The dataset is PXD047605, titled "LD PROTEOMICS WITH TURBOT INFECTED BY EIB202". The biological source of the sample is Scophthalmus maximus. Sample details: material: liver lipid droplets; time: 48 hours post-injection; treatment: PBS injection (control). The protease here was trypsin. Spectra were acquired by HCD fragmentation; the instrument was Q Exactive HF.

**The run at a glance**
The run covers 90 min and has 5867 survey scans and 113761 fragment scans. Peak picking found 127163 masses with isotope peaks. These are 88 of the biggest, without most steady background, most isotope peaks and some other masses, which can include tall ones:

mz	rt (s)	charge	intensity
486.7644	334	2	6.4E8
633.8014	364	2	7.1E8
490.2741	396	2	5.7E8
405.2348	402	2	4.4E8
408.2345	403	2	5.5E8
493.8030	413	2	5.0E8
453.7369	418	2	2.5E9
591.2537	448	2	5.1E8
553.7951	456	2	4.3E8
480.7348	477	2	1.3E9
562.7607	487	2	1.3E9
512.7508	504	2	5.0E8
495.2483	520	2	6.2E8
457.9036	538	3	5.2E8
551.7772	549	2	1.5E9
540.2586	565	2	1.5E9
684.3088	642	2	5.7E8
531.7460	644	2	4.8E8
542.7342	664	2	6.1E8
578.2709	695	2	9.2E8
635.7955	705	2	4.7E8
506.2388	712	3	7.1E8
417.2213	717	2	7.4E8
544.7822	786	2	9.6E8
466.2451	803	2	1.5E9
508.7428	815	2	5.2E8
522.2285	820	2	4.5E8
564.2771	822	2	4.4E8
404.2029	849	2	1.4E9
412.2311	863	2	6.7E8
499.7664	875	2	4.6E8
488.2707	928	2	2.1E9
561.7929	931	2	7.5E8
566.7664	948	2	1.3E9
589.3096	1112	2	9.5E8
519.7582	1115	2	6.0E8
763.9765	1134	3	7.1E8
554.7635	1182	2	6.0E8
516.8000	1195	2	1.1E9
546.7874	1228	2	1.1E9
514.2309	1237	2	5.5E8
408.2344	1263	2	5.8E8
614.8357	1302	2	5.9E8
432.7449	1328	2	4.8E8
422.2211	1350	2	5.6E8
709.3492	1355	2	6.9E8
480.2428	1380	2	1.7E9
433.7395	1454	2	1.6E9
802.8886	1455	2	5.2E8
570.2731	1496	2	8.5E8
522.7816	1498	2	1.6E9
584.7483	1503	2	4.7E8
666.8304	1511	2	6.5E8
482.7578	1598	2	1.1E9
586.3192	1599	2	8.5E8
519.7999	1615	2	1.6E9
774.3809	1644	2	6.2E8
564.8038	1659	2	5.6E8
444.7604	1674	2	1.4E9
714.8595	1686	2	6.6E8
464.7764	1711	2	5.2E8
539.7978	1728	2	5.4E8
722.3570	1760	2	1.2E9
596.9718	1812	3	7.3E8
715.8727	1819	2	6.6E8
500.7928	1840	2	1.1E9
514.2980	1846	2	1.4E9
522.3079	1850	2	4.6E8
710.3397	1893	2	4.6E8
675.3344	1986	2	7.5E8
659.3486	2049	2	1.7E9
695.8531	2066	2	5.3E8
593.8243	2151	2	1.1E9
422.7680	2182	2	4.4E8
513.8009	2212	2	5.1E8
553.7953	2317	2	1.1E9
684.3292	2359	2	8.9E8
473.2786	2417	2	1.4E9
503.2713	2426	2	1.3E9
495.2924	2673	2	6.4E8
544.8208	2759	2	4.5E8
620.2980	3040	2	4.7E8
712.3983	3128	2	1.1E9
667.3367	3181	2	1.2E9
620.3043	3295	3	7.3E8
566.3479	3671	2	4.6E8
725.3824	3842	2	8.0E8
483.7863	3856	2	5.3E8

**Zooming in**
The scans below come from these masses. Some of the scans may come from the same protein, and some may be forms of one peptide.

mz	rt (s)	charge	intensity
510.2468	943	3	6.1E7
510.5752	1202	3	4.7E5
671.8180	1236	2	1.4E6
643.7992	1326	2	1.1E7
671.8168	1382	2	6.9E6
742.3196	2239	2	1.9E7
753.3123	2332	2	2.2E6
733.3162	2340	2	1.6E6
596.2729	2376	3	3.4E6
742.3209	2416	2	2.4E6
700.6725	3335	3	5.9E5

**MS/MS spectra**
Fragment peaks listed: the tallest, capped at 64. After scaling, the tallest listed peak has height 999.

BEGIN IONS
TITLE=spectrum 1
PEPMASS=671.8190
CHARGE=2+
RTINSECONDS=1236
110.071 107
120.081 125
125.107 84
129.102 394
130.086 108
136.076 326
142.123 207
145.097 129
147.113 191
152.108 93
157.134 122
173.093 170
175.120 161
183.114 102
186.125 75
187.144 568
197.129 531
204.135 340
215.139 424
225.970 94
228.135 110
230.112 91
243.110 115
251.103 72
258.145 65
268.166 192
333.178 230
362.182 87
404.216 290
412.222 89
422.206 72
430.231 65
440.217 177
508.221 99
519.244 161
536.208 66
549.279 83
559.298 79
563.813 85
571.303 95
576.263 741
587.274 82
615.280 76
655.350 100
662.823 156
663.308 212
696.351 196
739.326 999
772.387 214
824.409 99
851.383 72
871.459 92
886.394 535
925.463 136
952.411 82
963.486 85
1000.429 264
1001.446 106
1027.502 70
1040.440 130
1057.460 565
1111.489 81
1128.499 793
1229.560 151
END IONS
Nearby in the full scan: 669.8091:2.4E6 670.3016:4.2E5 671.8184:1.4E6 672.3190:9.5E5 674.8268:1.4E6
Annotated peaks: 147.113 [y1 +K], 333.178 [y2 +E[Carbamidomethyl]], 404.216 [y3 +A], 519.244 [y4 +D], 576.263 [y5 +G], 739.326 [y6 +Y], 886.394 [y7 +F], 1000.429 [y8 +N], 1057.460 [y9 +G], 1128.499 [y10 +A], 1229.560 [y11 +T], 615.280 [y11++], 215.139 [b2 +LT], 824.409 [b8], 129.102 [y1-H2O], 130.086 [y1-NH3], 1040.440 [y9-NH3], 1111.489 [y10-NH3], 197.129 [b2-H2O], 268.166 [b3-H2O], 440.217 [b5-NH3], 587.274 [b6-NH3], 187.144 [a2], 662.823 [prec-H2O++], 663.308 [prec-NH3++], 145.097 [TA-CO internal], 173.093 [TA internal], 230.112 [TAG internal], 243.110 [AGN internal], 120.081 [imm. F], 136.076 [imm. Y]
Call: LTAGNFYGDAE[Carbamidomethyl]K
Certainty: 0.70
Source protein: Calreticulin (calr3b, A0A8D3C1W1), if the peptide is right

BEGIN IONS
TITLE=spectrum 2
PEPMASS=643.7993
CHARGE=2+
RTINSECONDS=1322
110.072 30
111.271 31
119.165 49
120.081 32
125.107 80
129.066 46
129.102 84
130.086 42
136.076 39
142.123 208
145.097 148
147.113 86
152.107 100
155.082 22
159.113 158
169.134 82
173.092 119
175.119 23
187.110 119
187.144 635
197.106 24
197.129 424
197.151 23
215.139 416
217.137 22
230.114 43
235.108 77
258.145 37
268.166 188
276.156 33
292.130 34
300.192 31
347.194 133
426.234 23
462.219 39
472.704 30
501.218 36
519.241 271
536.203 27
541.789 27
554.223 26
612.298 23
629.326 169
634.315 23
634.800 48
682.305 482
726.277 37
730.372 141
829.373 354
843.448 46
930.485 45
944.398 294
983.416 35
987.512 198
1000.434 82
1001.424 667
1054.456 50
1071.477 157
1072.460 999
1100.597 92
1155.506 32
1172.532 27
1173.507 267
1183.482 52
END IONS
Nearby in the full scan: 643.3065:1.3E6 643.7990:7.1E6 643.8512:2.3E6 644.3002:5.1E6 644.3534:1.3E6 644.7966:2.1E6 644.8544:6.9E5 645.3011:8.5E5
Annotated peaks: 147.113 [y1 +K], 276.156 [y2 +E], 347.194 [y3 +A], 462.219 [y4 +D], 519.241 [y5 +G], 682.305 [y6 +Y], 829.373 [y7 +F], 944.398 [y8 +N[Deamidated]], 472.704 [y8++], 1001.424 [y9 +G], 501.218 [y9++], 1072.460 [y10 +A], 1173.507 [y11 +T], 215.139 [b2 +LT], 129.102 [y1-H2O], 130.086 [y1-NH3], 258.145 [y2-H2O], 983.416 [y9-H2O], 1054.456 [y10-H2O], 1155.506 [y11-H2O], 197.129 [b2-H2O], 268.166 [b3-H2O], 187.144 [a2], 634.800 [prec-H2O++], 129.066 [AG internal], 145.097 [TA-CO internal], 155.082 [TA-H2O internal], 173.092 [TA internal], 230.114 [TAG internal], 120.081 [imm. F], 136.076 [imm. Y]
Call: LTAGN[Deamidated]FYGDAEK
Certainty: 0.99
Source protein: Calreticulin (calr3b, A0A8D3C1W1)

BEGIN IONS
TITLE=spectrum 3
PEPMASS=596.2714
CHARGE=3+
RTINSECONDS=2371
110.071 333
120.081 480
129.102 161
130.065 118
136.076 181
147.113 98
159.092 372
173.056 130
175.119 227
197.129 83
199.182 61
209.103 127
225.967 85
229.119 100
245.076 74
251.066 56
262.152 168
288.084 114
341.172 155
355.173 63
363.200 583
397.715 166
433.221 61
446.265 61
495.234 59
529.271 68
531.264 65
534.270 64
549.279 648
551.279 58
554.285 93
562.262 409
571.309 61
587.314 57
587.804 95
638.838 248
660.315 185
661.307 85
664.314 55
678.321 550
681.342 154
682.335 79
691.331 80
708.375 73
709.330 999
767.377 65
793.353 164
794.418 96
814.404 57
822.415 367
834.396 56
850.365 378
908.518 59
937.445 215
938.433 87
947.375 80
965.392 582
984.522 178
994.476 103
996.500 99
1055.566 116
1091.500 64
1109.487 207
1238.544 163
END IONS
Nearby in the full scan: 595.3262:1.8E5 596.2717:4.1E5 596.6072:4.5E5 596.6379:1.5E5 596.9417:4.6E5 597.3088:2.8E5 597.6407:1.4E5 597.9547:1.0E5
Annotated peaks: 175.119 [y1 +R], 262.152 [y2 +S], 363.200 [y3 +T], 549.279 [y4 +W], 678.321 [y5 +E], 793.353 [y6 +D], 850.365 [y7 +G], 965.392 [y8 +D], 433.221 [b3 +FRE], 562.262 [b4 +E], 709.330 [b5 +F], 355.173 [b5++], 822.415 [b6 +L], 937.445 [b7 +D], 994.476 [b8 +G], 1109.487 [b9 +D], 1238.544 [b10 +E], 531.264 [y4-H2O], 660.315 [y5-H2O], 661.307 [y5-NH3], 947.375 [y8-H2O], 691.331 [b5-H2O], 534.270 [a4], 794.418 [a6], 173.056 [DG internal], 229.119 [LD internal], 245.076 [DE internal], 288.084 [DGD internal], 120.081 [imm. F], 159.092 [imm. W]
Call: FREEFLDGDEWTSR
Certainty: 0.99
Source protein: Calreticulin (calr3b, A0A8D3C1W1)

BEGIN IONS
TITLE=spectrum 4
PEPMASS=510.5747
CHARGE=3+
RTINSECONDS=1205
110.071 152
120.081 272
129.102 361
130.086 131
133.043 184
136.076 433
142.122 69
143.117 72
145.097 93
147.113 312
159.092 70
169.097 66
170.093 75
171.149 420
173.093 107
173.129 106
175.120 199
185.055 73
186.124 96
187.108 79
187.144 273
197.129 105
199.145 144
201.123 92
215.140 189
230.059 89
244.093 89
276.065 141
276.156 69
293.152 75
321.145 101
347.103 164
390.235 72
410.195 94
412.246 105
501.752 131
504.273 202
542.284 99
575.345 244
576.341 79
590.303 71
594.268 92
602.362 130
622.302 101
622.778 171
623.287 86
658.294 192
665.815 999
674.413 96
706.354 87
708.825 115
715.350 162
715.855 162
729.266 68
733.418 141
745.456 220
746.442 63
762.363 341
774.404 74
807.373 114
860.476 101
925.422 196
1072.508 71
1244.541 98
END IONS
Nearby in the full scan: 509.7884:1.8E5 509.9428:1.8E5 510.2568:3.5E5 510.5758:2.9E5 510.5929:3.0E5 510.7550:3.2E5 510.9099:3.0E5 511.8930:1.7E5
Compared with scan 2, this peptide measures about 243.12 Da heavier. Recurring here: that scan's b2 and y1. Moved by the same mass, divided by the ion's charge: scan 2's y3 to 590.303 (y5 here), y5 to 762.363 (y7 here), y6 to 925.422 (y8 here), y7 to 1072.508 (y9 here), y8++ to 594.268 (y10++ here).
Annotated peaks: 147.113 [y1 +K], 390.235 [y3 +KD], 590.303 [y5 +AE], 762.363 [y7 +GD], 925.422 [y8 +Y], 1072.508 [y9 +F], 594.268 [y10++ +N[Deamidated]], 1244.541 [y11 +G], 622.778 [y11++], 658.294 [y12++ +A], 708.825 [y13++ +T], 215.140 [b2 +LT], 129.102 [y1-H2O], 130.086 [y1-NH3], 187.108 [y3-NH3++], 197.129 [b2-H2O], 807.373 [b8-H2O], 187.144 [a2], 244.093 [AGN[Deamidated] internal], 120.081 [imm. F], 136.076 [imm. Y]
Call: LTAGN[Deamidated]FYGDAEKDK
Certainty: 0.98
Source protein: Calreticulin (calr3b, A0A8D3C1W1)

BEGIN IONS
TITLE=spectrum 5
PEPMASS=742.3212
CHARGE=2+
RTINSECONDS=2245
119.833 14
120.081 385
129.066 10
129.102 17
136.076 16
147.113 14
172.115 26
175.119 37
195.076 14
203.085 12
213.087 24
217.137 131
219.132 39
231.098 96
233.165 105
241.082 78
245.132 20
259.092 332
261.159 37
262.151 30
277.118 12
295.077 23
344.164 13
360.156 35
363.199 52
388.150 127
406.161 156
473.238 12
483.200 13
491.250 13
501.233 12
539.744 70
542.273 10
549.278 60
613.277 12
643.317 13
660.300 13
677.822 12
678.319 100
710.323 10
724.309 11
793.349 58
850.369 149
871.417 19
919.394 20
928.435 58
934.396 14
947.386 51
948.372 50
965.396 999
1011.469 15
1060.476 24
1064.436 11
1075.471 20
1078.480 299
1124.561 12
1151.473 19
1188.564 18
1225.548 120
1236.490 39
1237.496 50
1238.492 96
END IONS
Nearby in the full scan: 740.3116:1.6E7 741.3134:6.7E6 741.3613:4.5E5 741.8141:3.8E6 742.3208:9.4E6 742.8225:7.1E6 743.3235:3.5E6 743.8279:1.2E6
Relative to scan 3, the neutral mass is about 303.16 Da lighter. Recurring here: scan 3's y1, y2, y3, y4, y5, y6, y7 and y8. Shifted by that mass: scan 3's b4 to 259.092 (b2 here), b5 to 406.161 (b3 here).
Annotated peaks: 175.119 [y1 +R], 262.151 [y2 +S], 363.199 [y3 +T], 549.278 [y4 +W], 678.319 [y5 +E], 793.349 [y6 +D], 850.369 [y7 +G], 965.396 [y8 +D], 483.200 [y8++], 1078.480 [y9 +L], 539.744 [y9++], 1225.548 [y10 +F], 613.277 [y10++], 259.092 [b2 +EE], 406.161 [b3 +F], 947.386 [y8-H2O], 948.372 [y8-NH3], 1060.476 [y9-H2O], 241.082 [b2-H2O], 388.150 [b3-H2O], 501.233 [b4-H2O], 231.098 [a2], 233.165 [FL-CO internal], 261.159 [FL internal], 277.118 [EF internal], 120.081 [imm. F]
Call: EEFLDGDEWTSR
Certainty: 0.99
Source protein: Calreticulin (calr3b, A0A8D3C1W1)

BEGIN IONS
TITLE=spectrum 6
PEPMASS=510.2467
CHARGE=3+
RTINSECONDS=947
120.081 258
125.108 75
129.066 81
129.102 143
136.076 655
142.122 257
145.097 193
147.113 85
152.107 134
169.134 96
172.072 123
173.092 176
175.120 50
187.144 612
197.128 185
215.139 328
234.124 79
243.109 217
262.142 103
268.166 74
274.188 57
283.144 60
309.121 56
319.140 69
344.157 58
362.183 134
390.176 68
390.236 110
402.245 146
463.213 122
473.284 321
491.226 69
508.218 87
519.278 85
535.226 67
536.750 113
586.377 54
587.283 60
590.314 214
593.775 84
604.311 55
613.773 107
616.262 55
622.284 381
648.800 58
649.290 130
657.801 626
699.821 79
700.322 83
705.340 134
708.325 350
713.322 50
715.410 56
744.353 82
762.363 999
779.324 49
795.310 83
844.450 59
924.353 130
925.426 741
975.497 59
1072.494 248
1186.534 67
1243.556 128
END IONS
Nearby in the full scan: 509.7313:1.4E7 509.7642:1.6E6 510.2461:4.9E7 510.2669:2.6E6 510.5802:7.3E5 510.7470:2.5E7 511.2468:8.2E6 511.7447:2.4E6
Compared with scan 4, the neutral mass is about 0.98 Da lighter. The peaks in common include scan 4's b2, y1, y3, y5, y7, y8 and y9. Moved by the same mass, divided by the ion's charge: that scan's y10++ to 593.775, y11 to 1243.556, y11++ to 622.284, y12++ to 657.801, y13++ to 708.325.
Annotated peaks: 147.113 [y1 +K], 262.142 [y2 +D], 390.236 [y3 +K], 519.278 [y4 +E], 590.314 [y5 +A], 705.340 [y6 +D], 762.363 [y7 +G], 925.426 [y8 +Y], 463.213 [y8++], 1072.494 [y9 +F], 536.750 [y9++], 1186.534 [y10 +N], 593.775 [y10++], 1243.556 [y11 +G], 622.284 [y11++], 657.801 [y12++ +A], 708.325 [y13++ +T], 215.139 [b2 +LT], 604.311 [b6], 129.102 [y1-H2O], 744.353 [y7-H2O], 613.773 [y11-NH3++], 648.800 [y12-H2O++], 649.290 [y12-NH3++], 197.128 [b2-H2O], 268.166 [b3-H2O], 587.283 [b6-NH3], 187.144 [a2], 129.066 [AG internal], 145.097 [TA-CO internal], 172.072 [GN internal], 173.092 [TA internal], 243.109 [AGN internal], 319.140 [GNF internal], 344.157 [TAGN internal], 390.176 [AGNF internal], 120.081 [imm. F], 136.076 [imm. Y]
Call: LTAGNFYGDAEKDK
Certainty: 0.99
Source protein: Calreticulin (calr3b, A0A8D3C1W1)
Probable second peptide in the scan: ESQAHMEELAQVR [z=3] - 175.120 [y1], 274.188 [y2], 402.245 [y3], 473.284 [y4], 715.410 [y6], 844.450 [y7], 975.497 [y8]

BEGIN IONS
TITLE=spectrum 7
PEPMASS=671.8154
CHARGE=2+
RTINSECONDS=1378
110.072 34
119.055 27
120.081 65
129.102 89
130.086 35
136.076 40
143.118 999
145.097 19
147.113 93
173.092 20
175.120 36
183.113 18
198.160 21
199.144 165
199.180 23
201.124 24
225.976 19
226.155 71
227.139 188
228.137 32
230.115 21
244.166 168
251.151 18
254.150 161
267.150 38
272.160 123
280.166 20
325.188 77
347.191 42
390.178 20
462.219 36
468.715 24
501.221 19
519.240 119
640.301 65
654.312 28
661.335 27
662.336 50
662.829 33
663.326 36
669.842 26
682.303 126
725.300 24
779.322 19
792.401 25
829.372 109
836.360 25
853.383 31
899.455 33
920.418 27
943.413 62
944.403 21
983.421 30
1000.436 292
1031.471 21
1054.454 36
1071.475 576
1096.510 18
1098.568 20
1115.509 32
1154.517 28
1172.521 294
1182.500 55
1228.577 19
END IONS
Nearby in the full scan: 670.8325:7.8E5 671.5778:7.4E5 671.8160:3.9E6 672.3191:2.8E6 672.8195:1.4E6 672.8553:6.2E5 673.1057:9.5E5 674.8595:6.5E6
Relative to scan 2, the neutral mass is about 56.03 Da heavier. Recurring here: that scan's y1, y3, y4, y5, y6 and y7. Shifted by that mass: that scan's y8 to 1000.436 (y9 here).
Annotated peaks: 147.113 [y1 +K], 347.191 [y3 +AE], 462.219 [y4 +D], 519.240 [y5 +G], 682.303 [y6 +Y], 829.372 [y7 +F], 943.413 [y8 +N], 1000.436 [y9 +G], 1071.475 [y10 +A], 1172.521 [y11 +T], 272.160 [b2 +[Carbamidomethyl]-LT], 661.335 [b6], 129.102 [y1-H2O], 130.086 [y1-NH3], 1054.454 [y10-NH3], 1154.517 [y11-H2O], 254.150 [b2-H2O], 325.188 [b3-H2O], 143.118 [a1], 244.166 [a2], 145.097 [TA-CO internal], 173.092 [TA internal], 230.115 [TAG internal], 390.178 [AGNF internal], 120.081 [imm. F], 136.076 [imm. Y]
Call: [Carbamidomethyl]-LTAGNFYGDAEK
Certainty: 0.75
Source protein: Calreticulin (calr3b, A0A8D3C1W1), if the peptide is right

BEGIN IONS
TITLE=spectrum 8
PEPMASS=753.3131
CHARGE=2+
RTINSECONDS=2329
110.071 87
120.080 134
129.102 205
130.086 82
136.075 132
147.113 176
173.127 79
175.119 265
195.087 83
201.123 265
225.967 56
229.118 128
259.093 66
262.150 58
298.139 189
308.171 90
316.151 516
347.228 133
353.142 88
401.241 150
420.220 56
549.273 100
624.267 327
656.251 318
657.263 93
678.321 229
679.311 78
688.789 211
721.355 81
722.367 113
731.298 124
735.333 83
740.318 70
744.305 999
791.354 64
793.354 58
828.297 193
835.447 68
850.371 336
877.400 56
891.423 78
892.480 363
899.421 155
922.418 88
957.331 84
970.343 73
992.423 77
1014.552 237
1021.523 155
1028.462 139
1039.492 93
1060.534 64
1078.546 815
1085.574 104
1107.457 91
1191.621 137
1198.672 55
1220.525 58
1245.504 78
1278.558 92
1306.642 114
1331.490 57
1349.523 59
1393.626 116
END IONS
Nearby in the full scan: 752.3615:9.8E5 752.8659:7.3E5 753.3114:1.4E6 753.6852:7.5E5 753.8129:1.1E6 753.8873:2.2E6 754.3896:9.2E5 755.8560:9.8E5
Compared with scan 5, this peptide measures about 21.98 Da heavier. Shared peaks include that scan's b2, y1, y2, y4, y5, y6 and y7. Moved by the same mass, divided by the ion's charge: that scan's y10++ to 624.267.
Annotated peaks: 175.119 [y1 +R], 262.150 [y2 +S], 549.273 [y4 +WT], 678.321 [y5 +E], 793.354 [y6 +D], 850.371 [y7 +G], 624.267 [y10++ +FLD[Cation:Na]], 688.789 [y11++ +E], 259.093 [b2 +EE], 656.251 [b5 +FLD[Cation:Na]], 828.297 [b7 +GD], 957.331 [b8 +E], 1331.490 [b11 +WTS], 970.343 [y8-NH3], 744.305 [prec-H2O++], 120.080 [imm. F]
Call: EEFLDGDEWTSR with a sodium ion in place of a proton (+21.982 Da) (unlocalised)
Certainty: 0.90
Source protein: Calreticulin (calr3b, A0A8D3C1W1)

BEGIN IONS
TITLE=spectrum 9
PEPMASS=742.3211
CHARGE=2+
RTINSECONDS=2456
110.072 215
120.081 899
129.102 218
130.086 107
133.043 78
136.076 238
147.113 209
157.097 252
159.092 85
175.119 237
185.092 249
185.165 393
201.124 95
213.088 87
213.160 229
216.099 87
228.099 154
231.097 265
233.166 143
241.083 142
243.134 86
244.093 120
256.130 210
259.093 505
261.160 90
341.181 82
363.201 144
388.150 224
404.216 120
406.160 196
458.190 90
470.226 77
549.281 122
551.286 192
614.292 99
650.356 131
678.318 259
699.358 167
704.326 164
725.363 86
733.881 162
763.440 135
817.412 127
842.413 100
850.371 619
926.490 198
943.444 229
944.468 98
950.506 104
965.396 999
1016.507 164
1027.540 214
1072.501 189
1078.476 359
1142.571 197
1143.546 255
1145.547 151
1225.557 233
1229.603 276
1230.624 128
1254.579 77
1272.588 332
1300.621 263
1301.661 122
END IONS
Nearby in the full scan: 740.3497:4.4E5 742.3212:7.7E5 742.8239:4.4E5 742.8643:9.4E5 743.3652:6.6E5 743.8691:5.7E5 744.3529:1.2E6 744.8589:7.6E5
The same precursor as scan 5, but 4 min later. The peaks in common include scan 5's y1, y3, y4, y5, y7, y8, y9 and y10.
Annotated peaks: 175.119 [y1 +R], 363.201 [y3 +TS], 549.281 [y4 +W], 678.318 [y5 +E], 850.371 [y7 +GD], 965.396 [y8 +D], 1078.476 [y9 +L], 1225.557 [y10 +F], 259.093 [b2 +EE], 406.160 [b3 +F], 241.083 [b2-H2O], 388.150 [b3-H2O], 231.097 [a2], 120.081 [imm. F], 159.092 [imm. W]
Call: EEFLDGDEWTSR
Certainty: 0.99
Source protein: Calreticulin (calr3b, A0A8D3C1W1)
Probable second peptide in the scan: SPASDTYIVFGEAK [z=2] - 147.113 [y1], 185.092 [b2], 256.130 [b3], 404.216 [y4], 458.190 [b5], 551.286 [y5], 650.356 [y6], 763.440 [y7], 1027.540 [y9], 1142.571 [y10], 1229.603 [y11]

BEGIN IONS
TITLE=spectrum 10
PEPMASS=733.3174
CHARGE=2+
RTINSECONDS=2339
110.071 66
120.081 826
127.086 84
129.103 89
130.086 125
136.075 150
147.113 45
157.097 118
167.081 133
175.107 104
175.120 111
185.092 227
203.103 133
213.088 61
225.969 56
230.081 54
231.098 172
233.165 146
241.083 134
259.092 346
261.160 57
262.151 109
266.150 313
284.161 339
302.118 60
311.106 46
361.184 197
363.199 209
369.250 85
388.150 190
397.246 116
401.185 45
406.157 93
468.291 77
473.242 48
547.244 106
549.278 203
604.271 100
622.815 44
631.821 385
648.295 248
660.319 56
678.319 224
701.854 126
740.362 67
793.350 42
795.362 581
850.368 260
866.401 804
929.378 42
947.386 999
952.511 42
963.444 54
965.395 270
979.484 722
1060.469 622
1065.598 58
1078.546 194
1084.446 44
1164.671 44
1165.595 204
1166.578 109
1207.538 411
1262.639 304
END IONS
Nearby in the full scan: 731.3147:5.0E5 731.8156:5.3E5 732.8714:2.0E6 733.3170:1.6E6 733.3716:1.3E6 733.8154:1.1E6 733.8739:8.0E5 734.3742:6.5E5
Compared with scan 9, the neutral mass is about 18.01 Da lighter. The peaks in common include that scan's b2, b3, y1, y3, y4, y5 and y7. Shifted by that mass: scan 9's y8 to 947.386, y9 to 1060.469, y10 to 1207.538.
Annotated peaks: 175.120 [y1 +R], 262.151 [y2 +S], 363.199 [y3 +T], 549.278 [y4 +W], 678.319 [y5 +E], 793.350 [y6 +D], 850.368 [y7 +G], 947.386 [y8 +D[Dehydrated]], 1060.469 [y9 +L], 1207.538 [y10 +F], 604.271 [y10++], 259.092 [b2 +EE], 406.157 [b3 +F], 929.378 [y8-H2O], 241.083 [b2-H2O], 388.150 [b3-H2O], 231.098 [a2], 233.165 [FL-CO internal], 261.160 [FL internal], 120.081 [imm. F]
Call: EEFLD[Dehydrated]GDEWTSR
Certainty: 0.90
Source protein: Calreticulin (calr3b, A0A8D3C1W1)

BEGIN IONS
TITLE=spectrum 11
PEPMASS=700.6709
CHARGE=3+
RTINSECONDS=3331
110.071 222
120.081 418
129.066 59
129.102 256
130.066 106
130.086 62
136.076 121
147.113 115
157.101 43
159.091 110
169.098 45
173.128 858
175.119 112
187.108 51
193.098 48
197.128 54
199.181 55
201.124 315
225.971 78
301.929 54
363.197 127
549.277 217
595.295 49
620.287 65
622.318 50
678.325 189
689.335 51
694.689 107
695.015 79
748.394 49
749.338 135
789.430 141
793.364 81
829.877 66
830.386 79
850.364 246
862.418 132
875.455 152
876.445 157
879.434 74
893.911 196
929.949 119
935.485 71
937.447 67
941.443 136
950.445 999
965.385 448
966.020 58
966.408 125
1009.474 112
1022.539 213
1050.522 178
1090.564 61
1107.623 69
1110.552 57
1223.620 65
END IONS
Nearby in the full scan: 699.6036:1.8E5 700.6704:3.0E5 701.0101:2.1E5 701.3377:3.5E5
Against scan 3, this peptide measures about 313.20 Da heavier. The peaks in common include that scan's y1, y3, y4, y5, y7 and y8. Shifted by that mass: scan 3's b4 to 875.455 (b7 here), b5 to 1022.539 (b8 here).
Annotated peaks: 175.119 [y1 +R], 363.197 [y3 +TS], 549.277 [y4 +W], 678.325 [y5 +E], 850.364 [y7 +GD], 965.385 [y8 +D], 893.911 [y14++], 950.445 [y15++ +L], 201.124 [b2 +TV], 875.455 [b7], 1022.539 [b8 +F], 941.443 [y15-H2O++], 173.128 [a2], 120.081 [imm. F], 159.091 [imm. W]
Call: TVLFREEFLDGDEWTSR
Certainty: 0.99
Source protein: Calreticulin (calr3b, A0A8D3C1W1)

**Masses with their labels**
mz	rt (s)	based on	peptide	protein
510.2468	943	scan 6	LTAGNFYGDAEKDK	calr3b
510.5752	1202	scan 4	LTAGN[Deamidated]FYGDAEKDK	calr3b
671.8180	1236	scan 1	LTAGNFYGDAE[Carbamidomethyl]K (uncertain)	calr3b, if the peptide is right
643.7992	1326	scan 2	LTAGN[Deamidated]FYGDAEK	calr3b
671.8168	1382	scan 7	[Carbamidomethyl]-LTAGNFYGDAEK (uncertain)	calr3b, if the peptide is right
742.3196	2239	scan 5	EEFLDGDEWTSR	calr3b
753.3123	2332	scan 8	EEFLDGDEWTSR + a sodium ion in place of a proton (+21.982 Da) (site open)	calr3b
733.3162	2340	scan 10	EEFLD[Dehydrated]GDEWTSR	calr3b
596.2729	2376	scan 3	FREEFLDGDEWTSR	calr3b
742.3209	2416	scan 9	EEFLDGDEWTSR	calr3b
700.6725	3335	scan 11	TVLFREEFLDGDEWTSR	calr3b

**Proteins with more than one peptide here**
- Scans 2, 3, 4, 5, 6, 8, 9, 10 and 11: 5 peptides of Calreticulin (calr3b, A0A8D3C1W1). These scans cover residues 23-39 and 54-67 of its 424 residues. Scans 1 and 7 may belong here too.